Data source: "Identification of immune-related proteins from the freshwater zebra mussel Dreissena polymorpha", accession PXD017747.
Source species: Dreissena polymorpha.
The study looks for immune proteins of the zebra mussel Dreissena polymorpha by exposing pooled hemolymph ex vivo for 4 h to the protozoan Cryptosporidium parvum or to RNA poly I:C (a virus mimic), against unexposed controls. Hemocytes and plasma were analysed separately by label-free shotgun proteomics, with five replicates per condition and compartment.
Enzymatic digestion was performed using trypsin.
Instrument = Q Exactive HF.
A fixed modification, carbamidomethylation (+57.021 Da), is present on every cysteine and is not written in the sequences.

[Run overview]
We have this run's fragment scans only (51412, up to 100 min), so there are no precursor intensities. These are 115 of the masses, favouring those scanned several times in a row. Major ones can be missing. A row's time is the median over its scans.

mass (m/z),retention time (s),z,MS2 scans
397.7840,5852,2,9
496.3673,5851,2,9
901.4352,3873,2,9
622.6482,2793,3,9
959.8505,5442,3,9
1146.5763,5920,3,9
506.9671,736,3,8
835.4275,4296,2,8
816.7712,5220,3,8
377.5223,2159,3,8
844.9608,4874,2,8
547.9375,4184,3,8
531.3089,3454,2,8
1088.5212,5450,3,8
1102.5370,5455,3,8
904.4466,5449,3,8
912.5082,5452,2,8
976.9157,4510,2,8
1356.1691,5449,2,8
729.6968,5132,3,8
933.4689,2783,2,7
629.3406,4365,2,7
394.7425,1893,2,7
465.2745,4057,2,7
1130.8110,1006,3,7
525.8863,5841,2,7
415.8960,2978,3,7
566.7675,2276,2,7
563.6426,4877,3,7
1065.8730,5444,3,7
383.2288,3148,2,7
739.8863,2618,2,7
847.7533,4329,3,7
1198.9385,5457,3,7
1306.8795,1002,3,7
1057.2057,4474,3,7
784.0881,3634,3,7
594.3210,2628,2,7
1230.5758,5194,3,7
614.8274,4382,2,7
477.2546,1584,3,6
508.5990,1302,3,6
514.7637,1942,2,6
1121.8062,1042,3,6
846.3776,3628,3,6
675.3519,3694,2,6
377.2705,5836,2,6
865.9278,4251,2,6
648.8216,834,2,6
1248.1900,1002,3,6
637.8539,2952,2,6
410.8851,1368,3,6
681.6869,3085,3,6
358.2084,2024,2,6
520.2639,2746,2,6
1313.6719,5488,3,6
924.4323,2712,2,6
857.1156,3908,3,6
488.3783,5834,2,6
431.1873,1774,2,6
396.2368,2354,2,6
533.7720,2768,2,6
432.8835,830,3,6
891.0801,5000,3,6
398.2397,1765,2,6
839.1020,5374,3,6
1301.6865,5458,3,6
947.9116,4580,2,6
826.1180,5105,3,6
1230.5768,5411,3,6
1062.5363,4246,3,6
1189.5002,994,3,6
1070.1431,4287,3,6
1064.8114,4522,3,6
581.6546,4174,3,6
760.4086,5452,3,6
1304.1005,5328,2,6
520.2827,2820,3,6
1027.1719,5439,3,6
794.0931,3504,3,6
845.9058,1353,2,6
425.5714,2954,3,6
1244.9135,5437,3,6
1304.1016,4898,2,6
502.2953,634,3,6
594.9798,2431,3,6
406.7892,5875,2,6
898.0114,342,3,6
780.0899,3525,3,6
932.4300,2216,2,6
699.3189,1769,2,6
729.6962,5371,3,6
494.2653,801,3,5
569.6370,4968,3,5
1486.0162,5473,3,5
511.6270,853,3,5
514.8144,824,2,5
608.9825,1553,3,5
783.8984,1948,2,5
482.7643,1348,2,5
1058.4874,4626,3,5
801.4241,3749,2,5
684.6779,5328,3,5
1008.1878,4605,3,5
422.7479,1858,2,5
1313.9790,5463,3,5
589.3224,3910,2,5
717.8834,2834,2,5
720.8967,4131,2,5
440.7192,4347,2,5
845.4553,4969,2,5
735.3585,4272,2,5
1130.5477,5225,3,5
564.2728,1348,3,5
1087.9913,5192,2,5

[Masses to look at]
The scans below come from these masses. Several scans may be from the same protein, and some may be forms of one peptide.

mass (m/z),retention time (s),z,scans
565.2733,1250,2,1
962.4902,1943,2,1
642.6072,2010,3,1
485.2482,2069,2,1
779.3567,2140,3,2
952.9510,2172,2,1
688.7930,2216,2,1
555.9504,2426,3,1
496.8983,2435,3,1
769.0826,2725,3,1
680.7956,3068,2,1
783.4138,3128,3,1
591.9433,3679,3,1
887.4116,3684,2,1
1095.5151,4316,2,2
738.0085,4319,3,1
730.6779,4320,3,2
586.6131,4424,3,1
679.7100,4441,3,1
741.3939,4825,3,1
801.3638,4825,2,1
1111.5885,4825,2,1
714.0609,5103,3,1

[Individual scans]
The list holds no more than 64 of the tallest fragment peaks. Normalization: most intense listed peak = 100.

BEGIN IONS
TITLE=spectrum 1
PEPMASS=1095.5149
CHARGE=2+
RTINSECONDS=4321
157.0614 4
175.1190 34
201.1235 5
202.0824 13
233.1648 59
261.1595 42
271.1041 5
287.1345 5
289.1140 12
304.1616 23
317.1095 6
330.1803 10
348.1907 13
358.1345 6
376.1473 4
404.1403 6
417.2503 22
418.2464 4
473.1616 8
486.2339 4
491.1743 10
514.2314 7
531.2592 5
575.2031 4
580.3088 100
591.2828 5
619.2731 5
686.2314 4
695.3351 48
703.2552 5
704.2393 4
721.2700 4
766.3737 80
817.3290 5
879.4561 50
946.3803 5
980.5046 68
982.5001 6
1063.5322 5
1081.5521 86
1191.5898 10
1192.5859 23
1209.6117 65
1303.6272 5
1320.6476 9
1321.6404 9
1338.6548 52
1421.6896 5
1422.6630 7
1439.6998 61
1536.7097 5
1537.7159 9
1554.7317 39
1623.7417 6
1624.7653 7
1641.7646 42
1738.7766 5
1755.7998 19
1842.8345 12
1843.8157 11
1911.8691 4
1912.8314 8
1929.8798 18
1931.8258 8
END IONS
Assigned peaks: {"y1 +R": 175.1190, "y2 +E": 304.1616, "y3 +I": 417.2503, "y4 +Y": 580.3088, "y5 +D": 695.3351, "y6 +A": 766.3737, "y7 +L": 879.4561, "y8 +T": 980.5046, "y9 +T": 1081.5521, "y10 +Q": 1209.6117, "y11 +E": 1338.6548, "y12 +T": 1439.6998, "y13 +D": 1554.7317, "y14 +S": 1641.7646, "y15 +N": 1755.7998, "y16 +S": 1842.8345, "y17 +S": 1929.8798, "b2 +FL": 261.1595, "b3 +S": 348.1907, "y2-NH3": 287.1345, "y9-H2O": 1063.5322, "y10-H2O": 1191.5898, "y10-NH3": 1192.5859, "y11-H2O": 1320.6476, "y12-H2O": 1421.6896, "y12-NH3": 1422.6630, "y13-H2O": 1536.7097, "y14-H2O": 1623.7417, "y15-NH3": 1738.7766, "y17-H2O": 1911.8691, "y17-NH3": 1912.8314, "b3-H2O": 330.1803, "b5-H2O": 531.2592, "b6-NH3": 619.2731, "a2": 233.1648, "internal LS": 201.1235, "internal SN": 202.0824, "internal SSN-H2O": 271.1041, "internal SSN": 289.1140, "internal NSD": 317.1095, "internal SSNS": 376.1473, "internal SNSD": 404.1403, "y11-H2O M+1": 1321.6404, "y13-H2O M+1": 1537.7159}
Peptide call: FLSSNSDTEQTTLADYIER - 99%
Source protein: Histidine kinase/HSP90-like ATPase domain-containing protein (DPMN_005153, A0A9D4MS56)

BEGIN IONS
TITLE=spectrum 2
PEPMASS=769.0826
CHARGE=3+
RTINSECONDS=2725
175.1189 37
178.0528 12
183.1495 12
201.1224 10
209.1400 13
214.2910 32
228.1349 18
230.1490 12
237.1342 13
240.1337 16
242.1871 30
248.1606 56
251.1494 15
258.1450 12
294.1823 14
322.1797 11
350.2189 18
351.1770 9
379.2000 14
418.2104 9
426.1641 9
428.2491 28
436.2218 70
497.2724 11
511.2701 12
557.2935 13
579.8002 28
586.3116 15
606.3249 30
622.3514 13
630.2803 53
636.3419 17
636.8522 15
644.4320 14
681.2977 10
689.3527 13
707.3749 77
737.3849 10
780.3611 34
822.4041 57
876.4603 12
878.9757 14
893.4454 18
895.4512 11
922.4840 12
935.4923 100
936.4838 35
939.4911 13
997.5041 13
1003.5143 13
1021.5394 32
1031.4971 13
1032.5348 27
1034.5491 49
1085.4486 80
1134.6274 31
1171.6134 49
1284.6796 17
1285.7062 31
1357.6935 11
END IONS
Assigned peaks: {"y2 +TK": 248.1606, "y3 +M": 379.2000, "y4 +G": 436.2218, "y6 +GI": 606.3249, "y7 +T": 707.3749, "y8 +D": 822.4041, "y9 +I": 935.4923, "y10 +V": 1034.5491, "y11 +H": 1171.6134, "y11^2+": 586.3116, "y12 +L": 1284.6796, "y17^2+": 939.4911, "y19^2+ +AD": 1032.5348, "b2 +IK": 242.1871, "b4 +AD": 428.2491, "b8": 922.4840, "b9 +V": 1021.5394, "b9^2+": 511.2701, "b10 +L": 1134.6274, "b11^2+ +H": 636.3419, "b16^2+": 878.9757, "y2-H2O": 230.1490, "y4-H2O": 418.2104, "y7-H2O": 689.3527, "b9-H2O": 1003.5143, "internal HV-CO": 209.1400, "internal GIG": 228.1349, "internal HV": 237.1342, "internal LH": 251.1494, "internal HVL": 350.2189, "internal NHV": 351.1770}
Peptide call: IKADKDNHVLHVIDTGIGMTK - 99%
Source protein: Histidine kinase/HSP90-like ATPase domain-containing protein (DPMN_005153, A0A9D4MS56)

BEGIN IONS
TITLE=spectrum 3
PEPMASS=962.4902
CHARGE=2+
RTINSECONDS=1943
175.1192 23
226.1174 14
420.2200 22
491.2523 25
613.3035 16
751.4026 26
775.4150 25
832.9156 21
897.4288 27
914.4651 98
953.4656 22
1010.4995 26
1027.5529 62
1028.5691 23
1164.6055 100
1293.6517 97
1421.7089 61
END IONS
Assigned peaks: {"y1 +R": 175.1192, "y4 +GTS": 420.2200, "y5 +A": 491.2523, "y7 +FI": 751.4026, "y8 +Y": 914.4651, "y9 +I": 1027.5529, "y10 +H": 1164.6055, "y11 +E": 1293.6517, "y12 +Q": 1421.7089, "y13^2+ +K": 775.4150, "y14^2+ +D": 832.9156, "b7": 897.4288, "b8 +I": 1010.4995, "b5-H2O": 613.3035, "prec-H2O^2+": 953.4656}
Peptide call: MKDKQEHIYFIAGTSR - 99%
Source protein: Histidine kinase/HSP90-like ATPase domain-containing protein (DPMN_005153, A0A9D4MS56)

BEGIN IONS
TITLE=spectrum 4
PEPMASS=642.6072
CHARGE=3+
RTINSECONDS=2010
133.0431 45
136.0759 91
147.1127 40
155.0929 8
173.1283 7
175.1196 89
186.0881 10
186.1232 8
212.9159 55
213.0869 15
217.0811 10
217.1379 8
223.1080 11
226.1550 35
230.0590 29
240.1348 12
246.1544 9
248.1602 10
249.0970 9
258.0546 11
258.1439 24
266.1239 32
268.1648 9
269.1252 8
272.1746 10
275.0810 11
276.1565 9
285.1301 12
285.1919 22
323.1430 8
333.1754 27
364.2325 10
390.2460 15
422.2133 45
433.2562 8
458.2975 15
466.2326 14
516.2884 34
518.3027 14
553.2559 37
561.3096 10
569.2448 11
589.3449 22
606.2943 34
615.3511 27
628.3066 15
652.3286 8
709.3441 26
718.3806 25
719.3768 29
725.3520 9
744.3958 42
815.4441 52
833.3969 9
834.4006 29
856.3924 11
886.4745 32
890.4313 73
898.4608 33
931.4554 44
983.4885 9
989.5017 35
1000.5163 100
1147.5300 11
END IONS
Assigned peaks: {"y1 +K": 147.1127, "y2 +E": 276.1565, "y3 +G": 333.1754, "y5 +CI": 606.2943, "y6 +I": 719.3768, "y7 +D": 834.4006, "y8 +P": 931.4554, "y8^2+": 466.2326, "y10 +TD": 1147.5300, "b2 +CN": 275.0810, "y2-H2O": 258.1439, "b2-NH3": 258.0546, "a1": 133.0431}
Peptide call: CNTDCKTDPDICIGEK - 99%
Source protein: Uncharacterized protein (DPMN_113979, A0A9D4KJB0)

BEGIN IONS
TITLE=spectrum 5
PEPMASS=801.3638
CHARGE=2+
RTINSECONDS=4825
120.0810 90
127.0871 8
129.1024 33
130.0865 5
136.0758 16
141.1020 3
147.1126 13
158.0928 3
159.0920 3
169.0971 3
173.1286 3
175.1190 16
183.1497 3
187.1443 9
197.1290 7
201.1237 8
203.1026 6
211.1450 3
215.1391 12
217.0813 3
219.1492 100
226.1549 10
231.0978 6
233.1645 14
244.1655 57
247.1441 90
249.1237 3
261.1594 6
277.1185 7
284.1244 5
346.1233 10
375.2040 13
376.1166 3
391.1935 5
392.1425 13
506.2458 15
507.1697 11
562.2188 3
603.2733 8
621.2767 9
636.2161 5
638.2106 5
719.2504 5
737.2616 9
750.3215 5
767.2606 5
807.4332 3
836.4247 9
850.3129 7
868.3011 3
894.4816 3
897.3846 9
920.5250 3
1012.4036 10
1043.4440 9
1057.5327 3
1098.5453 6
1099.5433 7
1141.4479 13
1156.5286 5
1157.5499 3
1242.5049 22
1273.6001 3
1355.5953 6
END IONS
Assigned peaks: {"y1 +K": 147.1126, "y2 +P": 244.1655, "y3 +M": 375.2040, "y4 +M": 506.2458, "y5 +D": 621.2767, "y6 +E": 750.3215, "y7 +F": 897.3846, "y8 +D": 1012.4036, "y9 +E": 1141.4479, "y10 +T": 1242.5049, "y11 +I": 1355.5953, "b2 +VF": 247.1441, "y1-H2O": 129.1024, "y1-NH3": 130.0865, "y2-H2O": 226.1549, "y5-H2O": 603.2733, "y9-H2O^2+": 562.2188, "a2": 219.1492, "internal IT-CO": 187.1443, "internal IT-H2O": 197.1290, "internal TE-CO": 203.1026, "internal IT": 215.1391, "internal TE": 231.0978, "internal FI-CO": 233.1645, "internal FE-CO": 249.1237, "internal FI": 261.1594, "internal FE": 277.1185, "internal TED": 346.1233, "internal EDM": 376.1166, "internal EDF": 392.1425, "internal DFED": 507.1697, "imm F": 120.0810}
Peptide call: VFITEDFEDMMPK - 99%
Source protein: Histidine kinase/HSP90-like ATPase domain-containing protein (DPMN_005153, A0A9D4MS56)

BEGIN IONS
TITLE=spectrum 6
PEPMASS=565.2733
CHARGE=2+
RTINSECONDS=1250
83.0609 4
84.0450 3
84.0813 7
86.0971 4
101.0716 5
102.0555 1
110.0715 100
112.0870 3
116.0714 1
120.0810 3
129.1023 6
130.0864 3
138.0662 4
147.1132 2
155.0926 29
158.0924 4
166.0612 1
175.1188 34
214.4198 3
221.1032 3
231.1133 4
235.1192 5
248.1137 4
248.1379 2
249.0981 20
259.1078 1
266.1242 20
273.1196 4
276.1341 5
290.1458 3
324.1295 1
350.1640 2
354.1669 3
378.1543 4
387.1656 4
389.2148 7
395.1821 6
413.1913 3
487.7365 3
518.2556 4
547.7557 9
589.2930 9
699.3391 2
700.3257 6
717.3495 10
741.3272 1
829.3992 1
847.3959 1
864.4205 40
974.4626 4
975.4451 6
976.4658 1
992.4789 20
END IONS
Assigned peaks: {"y1 +R": 175.1188, "y2 +D": 290.1458, "y3 +V": 389.2148, "y4 +E": 518.2556, "y5 +A": 589.2930, "y6 +Q": 717.3495, "y7 +F": 864.4205, "y8 +Q": 992.4789, "b2 +HQ": 266.1242, "b3 +F": 413.1913, "b6 +QAE": 741.3272, "y1-NH3": 158.0924, "y2-NH3": 273.1196, "y6-H2O": 699.3391, "y6-NH3": 700.3257, "y7-NH3": 847.3959, "y8-H2O": 974.4626, "y8-NH3": 975.4451, "y8-H2O^2+": 487.7365, "b2-H2O": 248.1137, "b2-NH3": 249.0981, "b3-H2O": 395.1821, "internal QF-CO": 248.1379, "internal QF": 276.1341, "imm E-H2O": 84.0450, "imm Q": 101.0716, "imm E": 102.0555, "imm H": 110.0715, "imm R-NH3": 112.0870, "imm F": 120.0810}
Peptide call: HQFQAEVDR - 99%
Source protein: Histidine kinase/HSP90-like ATPase domain-containing protein (DPMN_005153, A0A9D4MS56)

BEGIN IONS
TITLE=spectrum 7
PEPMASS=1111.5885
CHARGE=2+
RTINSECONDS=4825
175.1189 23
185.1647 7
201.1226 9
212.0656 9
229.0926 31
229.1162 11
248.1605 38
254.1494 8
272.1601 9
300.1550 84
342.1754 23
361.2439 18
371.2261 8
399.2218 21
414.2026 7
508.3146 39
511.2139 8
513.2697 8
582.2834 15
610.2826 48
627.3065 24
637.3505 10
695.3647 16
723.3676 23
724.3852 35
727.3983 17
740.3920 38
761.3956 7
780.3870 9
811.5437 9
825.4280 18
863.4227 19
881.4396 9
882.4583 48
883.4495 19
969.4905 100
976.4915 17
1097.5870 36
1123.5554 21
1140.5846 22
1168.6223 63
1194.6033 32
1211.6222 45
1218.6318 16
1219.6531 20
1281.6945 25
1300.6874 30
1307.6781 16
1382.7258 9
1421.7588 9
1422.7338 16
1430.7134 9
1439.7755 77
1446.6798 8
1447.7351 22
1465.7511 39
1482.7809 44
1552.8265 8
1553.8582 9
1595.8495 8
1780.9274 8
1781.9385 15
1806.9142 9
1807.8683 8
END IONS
Assigned peaks: nothing assigned
Peptide call: unassigned

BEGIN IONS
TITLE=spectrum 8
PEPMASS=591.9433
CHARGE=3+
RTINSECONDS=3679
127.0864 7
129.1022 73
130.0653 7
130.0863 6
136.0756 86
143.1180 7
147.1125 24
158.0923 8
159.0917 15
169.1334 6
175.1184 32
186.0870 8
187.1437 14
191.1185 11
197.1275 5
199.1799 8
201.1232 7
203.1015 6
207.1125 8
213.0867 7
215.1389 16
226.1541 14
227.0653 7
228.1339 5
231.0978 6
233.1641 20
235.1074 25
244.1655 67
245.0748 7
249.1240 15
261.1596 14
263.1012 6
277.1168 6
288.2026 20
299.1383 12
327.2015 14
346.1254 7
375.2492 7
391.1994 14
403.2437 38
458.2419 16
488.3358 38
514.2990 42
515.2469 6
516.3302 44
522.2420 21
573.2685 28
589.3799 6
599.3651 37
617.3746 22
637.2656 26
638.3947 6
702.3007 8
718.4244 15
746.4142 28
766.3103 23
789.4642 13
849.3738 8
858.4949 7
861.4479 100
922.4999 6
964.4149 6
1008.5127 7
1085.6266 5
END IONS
Assigned peaks: {"y1 +K": 147.1125, "y2 +P": 244.1655, "y3 +M[Oxidation]": 391.1994, "y4 +M": 522.2420, "y5 +D": 637.2656, "y6 +E": 766.3103, "b3 +RVF": 403.2437, "b4 +I": 516.3302, "b5 +T": 617.3746, "b6 +E": 746.4142, "b7 +D": 861.4479, "b8 +F": 1008.5127, "y1-H2O": 129.1022, "y1-NH3": 130.0863, "y2-H2O": 226.1541, "y3-CH4SO": 327.2015, "y4-CH4SO": 458.2419, "y5-CH4SO": 573.2685, "y7-CH4SO": 849.3738, "b5-H2O": 599.3651, "a3": 375.2492, "a4": 488.3358, "a5": 589.3799, "a6": 718.4244, "internal TED": 346.1254}
Peptide call: RVFITEDFEDMM[Oxidation]PK - 95%
Source protein: Histidine kinase/HSP90-like ATPase domain-containing protein (DPMN_005153, A0A9D4MS56)

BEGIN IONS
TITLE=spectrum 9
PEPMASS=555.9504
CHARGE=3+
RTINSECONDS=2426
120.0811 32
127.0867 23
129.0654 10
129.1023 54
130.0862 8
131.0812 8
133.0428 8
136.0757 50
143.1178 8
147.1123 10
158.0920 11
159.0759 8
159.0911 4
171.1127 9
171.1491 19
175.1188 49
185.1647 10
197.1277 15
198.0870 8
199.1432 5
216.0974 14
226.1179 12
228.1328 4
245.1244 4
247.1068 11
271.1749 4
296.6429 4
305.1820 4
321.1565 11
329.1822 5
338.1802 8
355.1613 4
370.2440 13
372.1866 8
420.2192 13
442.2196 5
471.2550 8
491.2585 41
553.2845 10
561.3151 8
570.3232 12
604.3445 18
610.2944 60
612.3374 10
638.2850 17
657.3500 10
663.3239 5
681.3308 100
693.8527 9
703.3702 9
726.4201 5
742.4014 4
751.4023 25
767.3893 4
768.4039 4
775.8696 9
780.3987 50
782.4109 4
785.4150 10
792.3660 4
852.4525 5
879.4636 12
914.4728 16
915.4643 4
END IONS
Assigned peaks: {"y1 +R": 175.1188, "y4 +GTS": 420.2192, "y5 +A": 491.2585, "y6 +I": 604.3445, "y7 +F": 751.4023, "y8 +Y": 914.4728, "b3 +DKQ": 372.1866, "b5 +EH": 638.2850, "y1-NH3": 158.0920, "y2-NH3": 245.1244, "b2-H2O": 226.1179, "b3-NH3": 355.1613, "a5": 610.2944, "imm F": 120.0811, "imm Y": 136.0757}
Peptide call: DKQEHIYFIAGTSR with an M+1 precursor - 98%
Source protein: Histidine kinase/HSP90-like ATPase domain-containing protein (DPMN_005153, A0A9D4MS56)

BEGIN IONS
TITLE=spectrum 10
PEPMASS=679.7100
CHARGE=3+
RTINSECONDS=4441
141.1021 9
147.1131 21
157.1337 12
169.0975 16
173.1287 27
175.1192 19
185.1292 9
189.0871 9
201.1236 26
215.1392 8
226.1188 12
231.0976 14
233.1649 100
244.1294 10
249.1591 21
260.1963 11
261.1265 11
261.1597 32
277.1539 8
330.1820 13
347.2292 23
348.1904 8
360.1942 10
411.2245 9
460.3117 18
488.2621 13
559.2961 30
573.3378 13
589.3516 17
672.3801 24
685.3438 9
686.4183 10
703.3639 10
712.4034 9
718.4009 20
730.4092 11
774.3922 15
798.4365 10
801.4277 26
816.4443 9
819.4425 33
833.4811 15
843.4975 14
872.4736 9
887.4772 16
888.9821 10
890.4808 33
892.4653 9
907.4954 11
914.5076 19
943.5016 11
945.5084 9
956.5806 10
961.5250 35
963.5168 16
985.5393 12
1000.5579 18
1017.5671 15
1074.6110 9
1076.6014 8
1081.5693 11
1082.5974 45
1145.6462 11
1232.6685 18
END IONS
Assigned peaks: {"y1 +K": 147.1131, "y2 +I": 260.1963, "y3 +S": 347.2292, "y4 +L": 460.3117, "y5 +E": 589.3516, "y6 +E": 718.4009, "y7 +T": 819.4425, "y8 +A": 890.4808, "y9 +A": 961.5250, "y10 +L": 1074.6110, "y11 +A": 1145.6462, "y12 +S": 1232.6685, "y17^2+": 888.9821, "y18^2+ +L": 945.5084, "b2 +FL": 261.1597, "b3 +S": 348.1904, "b8": 892.4653, "b9 +A": 963.5168, "b10 +L": 1076.6014, "y7-H2O": 801.4277, "y8-H2O": 872.4736, "y9-H2O": 943.5016, "y13-NH3^2+": 672.3801, "b3-H2O": 330.1820, "a2": 233.1649, "internal AL-CO": 157.1337, "internal LS-CO": 173.1287, "internal AL": 185.1292, "internal LS": 201.1236, "internal LT": 215.1392, "internal TE": 231.0976, "internal DK": 244.1294}
Peptide call: FLSLTDKSALAATEELSIK - 99%
Source protein: Histidine kinase/HSP90-like ATPase domain-containing protein (DPMN_005153, A0A9D4MS56)

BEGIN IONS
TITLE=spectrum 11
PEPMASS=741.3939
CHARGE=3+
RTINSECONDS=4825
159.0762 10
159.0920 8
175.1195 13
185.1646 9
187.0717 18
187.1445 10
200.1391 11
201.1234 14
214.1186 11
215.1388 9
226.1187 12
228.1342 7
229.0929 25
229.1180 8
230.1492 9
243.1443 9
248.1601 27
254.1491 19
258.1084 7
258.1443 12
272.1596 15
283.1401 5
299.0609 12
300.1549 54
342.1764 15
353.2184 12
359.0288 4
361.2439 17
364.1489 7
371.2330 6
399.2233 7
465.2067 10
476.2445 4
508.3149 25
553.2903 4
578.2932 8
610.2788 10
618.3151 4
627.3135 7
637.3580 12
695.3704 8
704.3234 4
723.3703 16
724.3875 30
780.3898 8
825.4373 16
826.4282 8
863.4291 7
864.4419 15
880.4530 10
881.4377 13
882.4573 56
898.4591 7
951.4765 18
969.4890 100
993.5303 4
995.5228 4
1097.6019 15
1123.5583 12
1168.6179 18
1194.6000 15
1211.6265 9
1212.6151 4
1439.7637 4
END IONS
Assigned peaks: {"y2 +TK": 248.1601, "y3 +L": 361.2439, "y4 +F": 508.3149, "y5 +E": 637.3580, "y6 +S": 724.3875, "y7 +T": 825.4373, "y8 +G": 882.4573, "y9 +S": 969.4890, "y11 +AK[Carbamyl]": 1211.6265, "b2 +AD": 187.0717, "b3 +L": 300.1549, "b4 +V": 399.2233, "b6 +NN": 627.3135, "b9 +LGT": 898.4591, "y2-H2O": 230.1492, "y8-H2O": 864.4419, "y9-H2O": 951.4765, "y9-H2O^2+": 476.2445, "y10-NH3": 1123.5583, "y11-NH3": 1194.6000, "b6-NH3": 610.2788, "b7-NH3": 723.3703, "b8-NH3": 780.3898, "b9-H2O": 880.4530, "b9-NH3": 881.4377, "b10-H2O": 993.5303, "a2": 159.0762, "a3": 272.1596, "internal TI-CO": 187.1445, "internal NL-CO": 200.1391, "internal DL-CO": 201.1234, "internal VN": 214.1186, "internal TI": 215.1388, "internal NL": 228.1342, "internal NN": 229.0929, "internal DL": 229.1180, "internal AK[Carbamyl]": 243.1443, "internal NNL": 342.1764, "internal SEF": 364.1489}
Peptide call: ADLVNNLGTIAK[Carbamyl]SGTSEFLTK - 90%
Source protein: Histidine kinase/HSP90-like ATPase domain-containing protein (DPMN_005153, A0A9D4MS56)

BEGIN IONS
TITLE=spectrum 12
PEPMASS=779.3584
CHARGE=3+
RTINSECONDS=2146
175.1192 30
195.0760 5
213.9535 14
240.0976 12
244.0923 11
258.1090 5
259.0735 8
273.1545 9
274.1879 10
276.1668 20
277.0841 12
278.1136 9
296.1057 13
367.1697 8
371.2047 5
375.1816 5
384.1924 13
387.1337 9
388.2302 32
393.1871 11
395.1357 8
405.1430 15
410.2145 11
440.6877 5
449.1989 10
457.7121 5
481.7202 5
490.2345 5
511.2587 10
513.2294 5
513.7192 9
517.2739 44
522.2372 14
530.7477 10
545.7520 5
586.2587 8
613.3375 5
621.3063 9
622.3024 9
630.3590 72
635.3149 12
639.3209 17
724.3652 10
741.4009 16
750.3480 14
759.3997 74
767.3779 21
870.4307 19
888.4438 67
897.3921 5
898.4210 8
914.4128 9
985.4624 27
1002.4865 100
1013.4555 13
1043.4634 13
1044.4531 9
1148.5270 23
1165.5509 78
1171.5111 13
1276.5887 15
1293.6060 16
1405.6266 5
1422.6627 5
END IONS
Assigned peaks: nothing assigned
Peptide call: unassigned

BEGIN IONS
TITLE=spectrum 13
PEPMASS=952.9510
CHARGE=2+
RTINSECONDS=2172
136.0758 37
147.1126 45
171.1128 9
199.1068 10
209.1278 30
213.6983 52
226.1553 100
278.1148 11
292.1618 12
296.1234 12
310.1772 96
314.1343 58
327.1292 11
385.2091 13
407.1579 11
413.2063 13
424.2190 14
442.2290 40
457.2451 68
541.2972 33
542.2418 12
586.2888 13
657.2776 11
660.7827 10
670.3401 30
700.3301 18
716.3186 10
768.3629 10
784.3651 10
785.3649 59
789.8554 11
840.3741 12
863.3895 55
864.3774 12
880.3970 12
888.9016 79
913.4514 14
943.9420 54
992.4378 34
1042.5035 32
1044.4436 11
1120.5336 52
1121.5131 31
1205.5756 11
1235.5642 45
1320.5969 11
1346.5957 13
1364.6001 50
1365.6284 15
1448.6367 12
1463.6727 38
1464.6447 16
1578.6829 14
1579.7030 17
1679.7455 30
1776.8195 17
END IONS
Assigned peaks: {"y1 +K": 147.1126, "y2 +Y": 310.1772, "y3 +F": 457.2451, "y4 +E": 586.2888, "y5 +N": 700.3301, "y6 +Y": 863.3895, "y7 +E": 992.4378, "y8 +K": 1120.5336, "y9 +D": 1235.5642, "y10 +E": 1364.6001, "y11 +V": 1463.6727, "y12 +D": 1578.6829, "y12^2+": 789.8554, "y13 +T": 1679.7455, "y13^2+": 840.3741, "y14 +P": 1776.8195, "y14^2+": 888.9016, "b2 +KP": 226.1553, "b4 +TD": 442.2290, "b5 +V": 541.2972, "b6 +E": 670.3401, "b7 +D": 785.3649, "b8 +K": 913.4514, "b9 +E": 1042.5035, "b10 +Y": 1205.5756, "b12 +NE": 1448.6367, "y10-H2O": 1346.5957, "y14-NH3^2+": 880.3970, "b2-NH3": 209.1278, "b4-H2O": 424.2190, "b12-NH3^2+": 716.3186, "prec-H2O^2+": 943.9420, "internal PT-CO": 171.1128, "internal PT": 199.1068, "internal YN": 278.1148, "internal PTD-H2O": 296.1234, "internal PTD": 314.1343, "internal EYN": 407.1579, "internal PTDV": 413.2063, "internal PTDVE": 542.2418, "imm Y": 136.0758}
Peptide call: KPTDVEDKEYNEFYK - 99%
Source protein: Histidine kinase/HSP90-like ATPase domain-containing protein (DPMN_005153, A0A9D4MS56)

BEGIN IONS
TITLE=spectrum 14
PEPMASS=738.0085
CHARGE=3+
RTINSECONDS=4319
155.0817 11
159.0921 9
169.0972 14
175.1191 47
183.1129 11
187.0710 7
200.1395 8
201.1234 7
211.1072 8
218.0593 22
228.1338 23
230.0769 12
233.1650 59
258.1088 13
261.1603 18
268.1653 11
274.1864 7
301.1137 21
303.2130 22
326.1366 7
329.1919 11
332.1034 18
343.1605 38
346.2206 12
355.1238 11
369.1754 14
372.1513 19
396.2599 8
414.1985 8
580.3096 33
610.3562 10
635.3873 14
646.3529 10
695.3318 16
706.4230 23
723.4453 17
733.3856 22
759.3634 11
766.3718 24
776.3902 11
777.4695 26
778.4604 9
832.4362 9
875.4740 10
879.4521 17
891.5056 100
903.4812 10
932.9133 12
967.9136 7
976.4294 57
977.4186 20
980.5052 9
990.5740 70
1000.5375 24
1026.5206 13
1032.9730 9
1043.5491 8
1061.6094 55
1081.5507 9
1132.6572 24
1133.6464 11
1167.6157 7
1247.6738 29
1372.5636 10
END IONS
Compared with scan 1, this peptide measures about 21.99 Da heavier. Shared peaks include that scan's b2, y1, y4, y5, y6, y7, y8 and y9.
Assigned peaks: {"y1 +R": 175.1191, "y4 +YIE": 580.3096, "y5 +D": 695.3318, "y6 +A": 766.3718, "y7 +L": 879.4521, "y8 +T": 980.5052, "y9 +T": 1081.5507, "y16^2+": 932.9133, "y17^2+ +S": 976.4294, "y18^2+ +L": 1032.9730, "b2 +FL": 261.1603, "y17-NH3^2+": 967.9136, "a2": 233.1650}
Peptide call: FLSSNSDTEQTTLADYIER, carrying a sodium ion in place of a proton (+21.982 Da) at an undetermined site - 90%
Source protein: Histidine kinase/HSP90-like ATPase domain-containing protein (DPMN_005153, A0A9D4MS56)

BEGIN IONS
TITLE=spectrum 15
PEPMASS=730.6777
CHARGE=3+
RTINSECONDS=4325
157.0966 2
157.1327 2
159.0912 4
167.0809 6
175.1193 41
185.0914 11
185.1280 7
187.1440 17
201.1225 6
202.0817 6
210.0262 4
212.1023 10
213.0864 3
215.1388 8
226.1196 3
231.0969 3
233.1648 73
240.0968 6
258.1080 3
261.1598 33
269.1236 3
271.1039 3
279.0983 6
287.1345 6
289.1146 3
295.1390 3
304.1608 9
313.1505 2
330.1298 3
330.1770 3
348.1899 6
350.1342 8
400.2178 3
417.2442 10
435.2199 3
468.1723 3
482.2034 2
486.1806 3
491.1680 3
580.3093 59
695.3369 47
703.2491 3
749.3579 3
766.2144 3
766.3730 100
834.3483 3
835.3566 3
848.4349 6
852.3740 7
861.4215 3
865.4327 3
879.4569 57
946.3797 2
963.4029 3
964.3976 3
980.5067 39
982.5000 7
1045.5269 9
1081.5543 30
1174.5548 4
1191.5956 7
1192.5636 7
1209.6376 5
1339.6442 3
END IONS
The same neutral mass as scan 1, in a different charge state and at about the same time. Shared peaks include that scan's y2, y3, y4, y5, y6, y7, y8 and y9.
Assigned peaks: {"y1 +R": 175.1193, "y2 +E": 304.1608, "y3 +I": 417.2442, "y4 +Y": 580.3093, "y5 +D": 695.3369, "y6 +A": 766.3730, "y7 +L": 879.4569, "y8 +T": 980.5067, "y9 +T": 1081.5543, "b2 +FL": 261.1598, "b3 +S": 348.1899, "b4 +S": 435.2199, "b8": 852.3740, "y2-NH3": 287.1345, "y3-NH3": 400.2178, "y10-H2O": 1191.5956, "b3-H2O": 330.1770, "b9-H2O": 963.4029, "b9-NH3": 964.3976, "a2": 233.1648, "internal LA-CO": 157.1327, "internal LA": 185.1280, "internal TL-CO": 187.1440, "internal LS": 201.1225, "internal SN": 202.0817, "internal TE-H2O": 213.0864, "internal TL": 215.1388, "internal TE": 231.0969, "internal EQ-H2O": 240.0968, "internal EQ": 258.1080, "internal SSN-H2O": 271.1039, "internal DY": 279.0983, "internal SSN": 289.1146, "internal ADY": 350.1342}
Peptide call: FLSSNSDTEQTTLADYIER - 99%
Source protein: Histidine kinase/HSP90-like ATPase domain-containing protein (DPMN_005153, A0A9D4MS56)

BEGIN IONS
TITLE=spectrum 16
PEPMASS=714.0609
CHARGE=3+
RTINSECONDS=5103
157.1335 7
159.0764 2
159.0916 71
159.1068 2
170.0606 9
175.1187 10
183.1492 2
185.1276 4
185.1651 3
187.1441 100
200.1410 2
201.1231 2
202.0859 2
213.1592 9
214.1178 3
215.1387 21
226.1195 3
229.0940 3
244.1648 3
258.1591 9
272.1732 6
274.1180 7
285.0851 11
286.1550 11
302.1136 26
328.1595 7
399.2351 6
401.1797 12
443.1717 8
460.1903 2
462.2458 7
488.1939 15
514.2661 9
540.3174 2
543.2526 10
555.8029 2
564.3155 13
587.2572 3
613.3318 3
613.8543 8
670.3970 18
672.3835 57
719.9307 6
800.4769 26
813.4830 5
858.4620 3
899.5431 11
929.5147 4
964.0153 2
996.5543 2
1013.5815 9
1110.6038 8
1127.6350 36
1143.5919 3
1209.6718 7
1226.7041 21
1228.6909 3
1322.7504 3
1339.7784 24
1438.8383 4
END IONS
Assigned peaks: {"y1 +R": 175.1187, "y3 +WT": 462.2458, "y5 +PI": 672.3835, "y6 +K": 800.4769, "y7 +V": 899.5431, "y8 +N": 1013.5815, "y9 +N": 1127.6350, "y9^2+": 564.3155, "y10 +V": 1226.7041, "y10^2+": 613.8543, "y11 +L": 1339.7784, "y11^2+": 670.3970, "y12 +V": 1438.8383, "y12^2+": 719.9307, "b2 +TI": 215.1387, "y2-H2O": 258.1591, "y8-NH3": 996.5543, "y9-NH3": 1110.6038, "y9-NH3^2+": 555.8029, "y10-NH3": 1209.6718, "y11-NH3": 1322.7504, "a2": 187.1441, "internal VL-CO": 185.1651, "internal VL": 213.1592, "internal VN": 214.1178, "internal NN": 229.0940, "internal WD-CO": 274.1180, "internal WV": 286.1550, "internal WD": 302.1136, "internal VNN": 328.1595, "internal DWV": 401.1797, "internal WDW": 488.1939, "internal DWVL": 514.2661, "internal WDWV": 587.2572, "imm W": 159.0916}
Peptide call: TIWDWVLVNNVKPIWTR - 99%
Source protein: Histidine kinase/HSP90-like ATPase domain-containing protein (DPMN_005153, A0A9D4MS56)

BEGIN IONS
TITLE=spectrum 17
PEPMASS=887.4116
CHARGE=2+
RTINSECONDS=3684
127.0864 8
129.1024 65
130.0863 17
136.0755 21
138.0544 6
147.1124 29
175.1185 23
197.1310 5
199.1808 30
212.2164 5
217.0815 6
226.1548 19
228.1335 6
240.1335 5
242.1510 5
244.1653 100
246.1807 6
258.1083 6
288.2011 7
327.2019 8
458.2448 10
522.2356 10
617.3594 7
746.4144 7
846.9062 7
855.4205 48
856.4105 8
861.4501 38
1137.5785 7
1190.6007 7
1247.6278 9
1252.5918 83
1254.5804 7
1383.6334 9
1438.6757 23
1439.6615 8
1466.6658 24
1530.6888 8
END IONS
The same neutral mass as scan 8, in a different charge state and at about the same time. The peaks in common include scan 8's b6, b7, y1, y2 and y4.
Assigned peaks: {"y1 +K": 147.1124, "y2 +P": 244.1653, "y4 +MM[Oxidation]": 522.2356, "b6": 746.4144, "b7 +D": 861.4501, "b9 +FE": 1137.5785, "b10 +D": 1252.5918, "b11 +M": 1383.6334, "b12 +M[Oxidation]": 1530.6888, "y1-H2O": 129.1024, "y1-NH3": 130.0863, "y2-H2O": 226.1548, "y3-CH4SO": 327.2019, "y4-CH4SO": 458.2448, "b12-CH4SO": 1466.6658, "prec-CH4SO^2+": 855.4205}
Peptide call: RVFITEDFEDMM[Oxidation]PK - 80%; RVFITEDFEDM[Oxidation]MPK - 20%
The fragments leave the site open.
Source protein: Histidine kinase/HSP90-like ATPase domain-containing protein (DPMN_005153, A0A9D4MS56)

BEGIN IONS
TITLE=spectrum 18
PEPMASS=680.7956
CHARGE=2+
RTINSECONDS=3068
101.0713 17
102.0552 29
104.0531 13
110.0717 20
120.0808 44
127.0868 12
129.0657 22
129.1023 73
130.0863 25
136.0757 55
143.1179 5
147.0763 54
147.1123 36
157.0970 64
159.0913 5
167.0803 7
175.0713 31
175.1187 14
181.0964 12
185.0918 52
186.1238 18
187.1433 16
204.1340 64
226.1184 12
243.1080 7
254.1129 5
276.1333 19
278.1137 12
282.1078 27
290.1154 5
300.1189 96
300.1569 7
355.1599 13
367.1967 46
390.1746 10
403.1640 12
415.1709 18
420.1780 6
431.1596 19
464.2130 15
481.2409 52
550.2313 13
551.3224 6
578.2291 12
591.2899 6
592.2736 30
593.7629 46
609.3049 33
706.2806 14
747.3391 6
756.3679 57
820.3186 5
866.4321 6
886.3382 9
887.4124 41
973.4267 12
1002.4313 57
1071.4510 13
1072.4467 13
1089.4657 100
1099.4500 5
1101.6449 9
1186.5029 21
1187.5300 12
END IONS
Assigned peaks: {"y1 +K": 147.1123, "y2 +G": 204.1340, "y3 +Y": 367.1967, "y4 +N": 481.2409, "y5 +Q": 609.3049, "y6 +F": 756.3679, "y7 +M": 887.4124, "y8 +D": 1002.4313, "y9 +S": 1089.4657, "y10^2+ +P": 593.7629, "b2 +SS": 175.0713, "y1-H2O": 129.1023, "y1-NH3": 130.0863, "y2-H2O": 186.1238, "y4-NH3": 464.2130, "y5-NH3": 592.2736, "y9-H2O": 1071.4510, "y9-NH3": 1072.4467, "b3-H2O": 254.1129, "a2": 147.0763, "internal SP-CO": 157.0970, "internal SP-H2O": 167.0803, "internal SP": 185.0918, "internal QN": 243.1080, "internal FQ": 276.1333, "internal NY": 278.1137, "internal PSD-H2O": 282.1078, "internal PSD": 300.1189, "internal FQN": 390.1746, "internal PSDM": 431.1596, "internal PSDMF": 578.2291, "internal PSDMFQ": 706.2806, "imm Q": 101.0713, "imm M": 104.0531, "imm F": 120.0808, "imm Y": 136.0757}
Peptide call: SSPSDMFQNYGK - 99%
Source protein: Histidine kinase/HSP90-like ATPase domain-containing protein (DPMN_005153, A0A9D4MS56)

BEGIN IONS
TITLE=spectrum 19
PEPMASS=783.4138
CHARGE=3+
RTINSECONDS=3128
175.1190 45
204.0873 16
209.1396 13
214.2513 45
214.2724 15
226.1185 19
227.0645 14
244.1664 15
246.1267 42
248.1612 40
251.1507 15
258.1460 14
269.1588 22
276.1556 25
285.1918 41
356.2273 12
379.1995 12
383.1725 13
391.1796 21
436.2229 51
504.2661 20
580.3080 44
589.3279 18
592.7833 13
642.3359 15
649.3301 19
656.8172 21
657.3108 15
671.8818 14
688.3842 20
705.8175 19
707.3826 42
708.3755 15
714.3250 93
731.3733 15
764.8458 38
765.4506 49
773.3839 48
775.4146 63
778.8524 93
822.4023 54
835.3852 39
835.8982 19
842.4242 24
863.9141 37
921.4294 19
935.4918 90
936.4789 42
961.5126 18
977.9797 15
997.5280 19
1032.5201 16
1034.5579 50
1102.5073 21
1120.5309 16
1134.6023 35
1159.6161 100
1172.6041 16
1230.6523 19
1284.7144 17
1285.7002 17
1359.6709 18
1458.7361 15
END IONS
Compared with scan 2, the neutral mass is about 42.99 Da heavier. Shared peaks include scan 2's y2, y3, y4, y7, y8, y9, y10 and y19^2+.
Assigned peaks: {"y2 +TK": 248.1612, "y3 +M": 379.1995, "y4 +G": 436.2229, "y7 +TGI": 707.3826, "y8 +D": 822.4023, "y9 +I": 935.4918, "y10 +V": 1034.5579, "y12 +LH": 1284.7144, "y19^2+": 1032.5201, "b2 +IK[Carbamyl]": 285.1918, "b3 +A": 356.2273, "b10^2+": 589.3279, "b10-H2O": 1159.6161, "b10-H2O^2+": 580.3080, "b11-NH3^2+": 649.3301}
Peptide call: IK[Carbamyl]ADKDNHVLHVIDTGIGMTK - 80%; [Carbamyl]-IKADKDNHVLHVIDTGIGMTK - 5%
The fragments leave the site open.
Source protein: Histidine kinase/HSP90-like ATPase domain-containing protein (DPMN_005153, A0A9D4MS56)

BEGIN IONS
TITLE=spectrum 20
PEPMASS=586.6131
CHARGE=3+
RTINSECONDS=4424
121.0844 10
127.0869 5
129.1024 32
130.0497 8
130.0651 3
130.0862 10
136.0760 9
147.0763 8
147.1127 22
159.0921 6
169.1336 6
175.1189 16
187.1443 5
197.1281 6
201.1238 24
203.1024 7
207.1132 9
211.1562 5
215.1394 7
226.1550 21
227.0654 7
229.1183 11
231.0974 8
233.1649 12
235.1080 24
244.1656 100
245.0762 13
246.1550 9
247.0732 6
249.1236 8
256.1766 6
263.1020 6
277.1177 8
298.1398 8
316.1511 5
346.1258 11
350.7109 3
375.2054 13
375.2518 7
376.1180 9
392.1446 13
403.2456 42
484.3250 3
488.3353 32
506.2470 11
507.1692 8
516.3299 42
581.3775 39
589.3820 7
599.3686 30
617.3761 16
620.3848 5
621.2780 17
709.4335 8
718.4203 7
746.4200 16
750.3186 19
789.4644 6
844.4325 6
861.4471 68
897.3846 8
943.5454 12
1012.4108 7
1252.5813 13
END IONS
Compared with scan 8, this peptide measures about 15.99 Da lighter. Recurring here: scan 8's b3, b4, b5, b6, b7, y1 and y2. Shifted by that mass: that scan's y3 to 375.2054, y4 to 506.2470, y5 to 621.2780, y6 to 750.3186.
Assigned peaks: {"y1 +K": 147.1127, "y2 +P": 244.1656, "y3 +M": 375.2054, "y4 +M": 506.2470, "y5 +D": 621.2780, "y6 +E": 750.3186, "y7 +F": 897.3846, "y8 +D": 1012.4108, "b2 +RV": 256.1766, "b3 +F": 403.2456, "b4 +I": 516.3299, "b5 +T": 617.3761, "b6 +E": 746.4200, "b7 +D": 861.4471, "b10 +FED": 1252.5813, "y1-H2O": 129.1024, "y1-NH3": 130.0862, "y2-H2O": 226.1550, "b5-H2O": 599.3686, "a3": 375.2518, "a4": 488.3353, "a5": 589.3820, "a6": 718.4203, "internal IT-CO": 187.1443, "internal IT-H2O": 197.1281, "internal TE-CO": 203.1024, "internal IT": 215.1394, "internal ED-H2O": 227.0654, "internal TE": 231.0974, "internal DF-CO": 235.1080, "internal ED": 245.0762, "internal DM": 247.0732, "internal FE-CO": 249.1236, "internal DF": 263.1020, "internal FE": 277.1177, "internal TED": 346.1258, "internal EDM": 376.1180, "internal EDF": 392.1446, "internal DFED": 507.1692}
Peptide call: RVFITEDFEDMMPK - 99%
Source protein: Histidine kinase/HSP90-like ATPase domain-containing protein (DPMN_005153, A0A9D4MS56)

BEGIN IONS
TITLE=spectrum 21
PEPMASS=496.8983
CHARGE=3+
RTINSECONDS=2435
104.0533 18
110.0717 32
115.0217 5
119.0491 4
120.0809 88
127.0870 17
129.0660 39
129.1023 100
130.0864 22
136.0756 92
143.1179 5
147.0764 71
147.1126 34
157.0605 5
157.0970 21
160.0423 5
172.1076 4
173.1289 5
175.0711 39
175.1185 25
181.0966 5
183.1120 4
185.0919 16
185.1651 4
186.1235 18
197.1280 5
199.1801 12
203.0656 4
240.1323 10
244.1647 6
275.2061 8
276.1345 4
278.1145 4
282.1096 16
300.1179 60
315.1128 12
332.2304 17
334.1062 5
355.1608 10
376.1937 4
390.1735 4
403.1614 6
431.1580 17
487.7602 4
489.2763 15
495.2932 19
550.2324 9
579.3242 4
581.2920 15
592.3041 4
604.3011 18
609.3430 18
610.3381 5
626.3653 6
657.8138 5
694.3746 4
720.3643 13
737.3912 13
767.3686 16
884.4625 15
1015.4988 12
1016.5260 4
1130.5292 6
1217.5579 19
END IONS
Relative to scan 18, this peptide measures about 128.10 Da heavier. The peaks in common include scan 18's b2 and y1. Shifted by that mass: scan 18's y2 to 332.2304 (y3 here), y3 to 495.2932 (y4 here), y4 to 609.3430 (y5 here), y5 to 737.3912 (y6 here), y6 to 884.4625 (y7 here).
Assigned peaks: {"y1 +K": 147.1126, "y2 +K": 275.2061, "y3 +G": 332.2304, "y4 +Y": 495.2932, "y5 +N": 609.3430, "y6 +Q": 737.3912, "y7 +F": 884.4625, "y8 +M": 1015.4988, "y9 +D": 1130.5292, "y10 +S": 1217.5579, "y11^2+ +P": 657.8138, "b2 +SS": 175.0711, "y1-H2O": 129.1023, "y1-NH3": 130.0864, "y5-NH3": 592.3041, "y6-NH3": 720.3643, "b2-H2O": 157.0605, "a2": 147.0764, "internal SP-CO": 157.0970, "internal SP": 185.0919, "internal GK": 186.1235, "internal SD": 203.0656, "internal FQ": 276.1345, "internal NY": 278.1145, "internal PSD-H2O": 282.1096, "internal PSD": 300.1179, "internal SDM": 334.1062, "internal PSDM": 431.1580, "imm M": 104.0533, "imm F": 120.0809, "imm Y": 136.0756}
Peptide call: SSPSDMFQNYGKK - 99%
Source protein: Histidine kinase/HSP90-like ATPase domain-containing protein (DPMN_005153, A0A9D4MS56)

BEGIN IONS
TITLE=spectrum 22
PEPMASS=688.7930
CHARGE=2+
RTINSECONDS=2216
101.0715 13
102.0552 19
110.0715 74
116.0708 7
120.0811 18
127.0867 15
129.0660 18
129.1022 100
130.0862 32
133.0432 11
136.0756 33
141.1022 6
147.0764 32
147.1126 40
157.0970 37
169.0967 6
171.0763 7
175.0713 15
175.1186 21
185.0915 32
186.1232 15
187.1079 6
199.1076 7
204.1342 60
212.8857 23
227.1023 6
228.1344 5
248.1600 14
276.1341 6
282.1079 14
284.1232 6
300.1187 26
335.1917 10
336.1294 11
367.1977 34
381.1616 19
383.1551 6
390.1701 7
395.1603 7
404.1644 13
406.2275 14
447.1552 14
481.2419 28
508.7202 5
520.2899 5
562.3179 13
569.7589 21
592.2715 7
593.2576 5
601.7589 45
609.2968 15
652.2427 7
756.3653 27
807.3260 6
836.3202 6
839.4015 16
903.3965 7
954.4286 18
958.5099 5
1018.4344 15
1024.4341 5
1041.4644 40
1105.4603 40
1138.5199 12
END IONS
Against scan 18, the neutral mass is about 15.99 Da heavier. Recurring here: that scan's b2, y1, y2, y3, y4, y5 and y6. Moved by the same mass, divided by the ion's charge: scan 18's y7 to 903.3965, y8 to 1018.4344, y9 to 1105.4603, y10^2+ to 601.7589.
Assigned peaks: {"y1 +K": 147.1126, "y2 +G": 204.1342, "y3 +Y": 367.1977, "y4 +N": 481.2419, "y5 +Q": 609.2968, "y6 +F": 756.3653, "y7 +M[Oxidation]": 903.3965, "y8 +D": 1018.4344, "y9 +S": 1105.4603, "y10^2+ +P": 601.7589, "b2 +SS": 175.0713, "y1-H2O": 129.1022, "y1-NH3": 130.0862, "y2-H2O": 186.1232, "y2-NH3": 187.1079, "y5-NH3": 592.2715, "y7-CH4SO": 839.4015, "y8-CH4SO": 954.4286, "y9-CH4SO": 1041.4644, "y10-CH4SO": 1138.5199, "y10-CH4SO^2+": 569.7589, "a2": 147.0764, "internal PSD-H2O": 282.1079, "internal PSD": 300.1187, "internal PSDM[Oxidation]": 447.1552, "imm Q": 101.0715, "imm F": 120.0811, "imm Y": 136.0756}
Peptide call: SSPSDM[Oxidation]FQNYGK - 99%
Source protein: Histidine kinase/HSP90-like ATPase domain-containing protein (DPMN_005153, A0A9D4MS56)

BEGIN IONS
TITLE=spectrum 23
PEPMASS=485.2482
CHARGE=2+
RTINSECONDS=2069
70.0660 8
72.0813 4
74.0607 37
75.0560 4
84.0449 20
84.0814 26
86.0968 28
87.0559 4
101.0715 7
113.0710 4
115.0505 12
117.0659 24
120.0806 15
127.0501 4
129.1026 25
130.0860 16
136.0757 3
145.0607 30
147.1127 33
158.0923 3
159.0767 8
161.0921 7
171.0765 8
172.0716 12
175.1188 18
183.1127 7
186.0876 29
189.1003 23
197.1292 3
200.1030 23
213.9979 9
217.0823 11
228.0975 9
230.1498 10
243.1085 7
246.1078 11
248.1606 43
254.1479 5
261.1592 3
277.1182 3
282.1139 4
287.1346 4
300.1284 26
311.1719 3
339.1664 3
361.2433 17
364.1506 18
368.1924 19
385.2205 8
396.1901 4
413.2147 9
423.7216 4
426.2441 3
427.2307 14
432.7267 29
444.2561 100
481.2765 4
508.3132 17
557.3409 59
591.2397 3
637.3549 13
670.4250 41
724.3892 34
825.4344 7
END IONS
Against scan 11, the neutral mass is about 1252.68 Da lighter. Recurring here: scan 11's y2, y3, y4, y5, y6 and y7.
Assigned peaks: {"y1 +K": 147.1127, "y2 +T": 248.1606, "y3 +L": 361.2433, "y4 +F": 508.3132, "y5 +E": 637.3549, "y6 +S": 724.3892, "y7 +T": 825.4344, "b2 +SG": 145.0607, "b3 +T": 246.1078, "y1-H2O": 129.1026, "y1-NH3": 130.0860, "y2-H2O": 230.1498, "y8-H2O^2+": 432.7267, "b2-H2O": 127.0501, "b3-H2O": 228.0975, "b6-H2O": 591.2397, "a2": 117.0659, "internal SEF": 364.1506, "imm T": 74.0607, "imm E-H2O": 84.0449, "imm K-NH3": 84.0814, "imm L/I": 86.0968, "imm F": 120.0806}
Peptide call: SGTSEFLTK - 99%
Source protein: Histidine kinase/HSP90-like ATPase domain-containing protein (DPMN_005153, A0A9D4MS56)
Further peaks fit a co-eluting peptide: GGGQIIPTAR [z=2] - b2 115.0505, b3 172.0716, y1 175.1188, b4 300.1284, b5 413.2147, y4 444.2561, y5 557.3409, y6 670.4250

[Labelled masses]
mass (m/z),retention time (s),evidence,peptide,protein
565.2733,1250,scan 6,HQFQAEVDR,Histidine kinase/HSP90-like ATPase domain-containing protein (A0A9D4MS56)
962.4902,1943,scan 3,MKDKQEHIYFIAGTSR,Histidine kinase/HSP90-like ATPase domain-containing protein (A0A9D4MS56)
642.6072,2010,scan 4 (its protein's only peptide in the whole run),CNTDCKTDPDICIGEK,Uncharacterized protein (A0A9D4KJB0) (rests on one peptide)
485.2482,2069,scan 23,SGTSEFLTK,Histidine kinase/HSP90-like ATPase domain-containing protein (A0A9D4MS56)
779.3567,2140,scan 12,unlabelled,-
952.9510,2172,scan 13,KPTDVEDKEYNEFYK,Histidine kinase/HSP90-like ATPase domain-containing protein (A0A9D4MS56)
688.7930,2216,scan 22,SSPSDM[Oxidation]FQNYGK,Histidine kinase/HSP90-like ATPase domain-containing protein (A0A9D4MS56)
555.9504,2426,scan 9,DKQEHIYFIAGTSR with an M+1 precursor,Histidine kinase/HSP90-like ATPase domain-containing protein (A0A9D4MS56)
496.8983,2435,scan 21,SSPSDMFQNYGKK,Histidine kinase/HSP90-like ATPase domain-containing protein (A0A9D4MS56)
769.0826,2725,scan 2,IKADKDNHVLHVIDTGIGMTK,Histidine kinase/HSP90-like ATPase domain-containing protein (A0A9D4MS56)
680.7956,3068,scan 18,SSPSDMFQNYGK,Histidine kinase/HSP90-like ATPase domain-containing protein (A0A9D4MS56)
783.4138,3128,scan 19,IK[Carbamyl]ADKDNHVLHVIDTGIGMTK (site uncertain),Histidine kinase/HSP90-like ATPase domain-containing protein (A0A9D4MS56)
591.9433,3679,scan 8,RVFITEDFEDMM[Oxidation]PK,Histidine kinase/HSP90-like ATPase domain-containing protein (A0A9D4MS56)
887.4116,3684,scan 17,RVFITEDFEDMM[Oxidation]PK (site uncertain),Histidine kinase/HSP90-like ATPase domain-containing protein (A0A9D4MS56)
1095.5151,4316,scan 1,FLSSNSDTEQTTLADYIER,Histidine kinase/HSP90-like ATPase domain-containing protein (A0A9D4MS56)
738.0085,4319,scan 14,FLSSNSDTEQTTLADYIER with a sodium ion in place of a proton (+21.982 Da); the site is not settled,Histidine kinase/HSP90-like ATPase domain-containing protein (A0A9D4MS56)
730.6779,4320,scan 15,FLSSNSDTEQTTLADYIER,Histidine kinase/HSP90-like ATPase domain-containing protein (A0A9D4MS56)
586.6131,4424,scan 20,RVFITEDFEDMMPK,Histidine kinase/HSP90-like ATPase domain-containing protein (A0A9D4MS56)
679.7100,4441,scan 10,FLSLTDKSALAATEELSIK,Histidine kinase/HSP90-like ATPase domain-containing protein (A0A9D4MS56)
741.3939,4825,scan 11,ADLVNNLGTIAK[Carbamyl]SGTSEFLTK,Histidine kinase/HSP90-like ATPase domain-containing protein (A0A9D4MS56)
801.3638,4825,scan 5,VFITEDFEDMMPK,Histidine kinase/HSP90-like ATPase domain-containing protein (A0A9D4MS56)
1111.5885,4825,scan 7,unlabelled,-
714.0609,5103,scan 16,TIWDWVLVNNVKPIWTR,Histidine kinase/HSP90-like ATPase domain-containing protein (A0A9D4MS56)

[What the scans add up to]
- Scans 1, 2, 3, 5, 6, 8, 9, 10, 11, 13, 14, 15, 16, 17, 18, 19, 20, 21, 22 and 23: 14 peptides of Histidine kinase/HSP90-like ATPase domain-containing protein (DPMN_005153, A0A9D4MS56). These scans cover residues 76-84, 117-177, 331-362, 394-406, 416-429 and 512-546 of its 798 residues.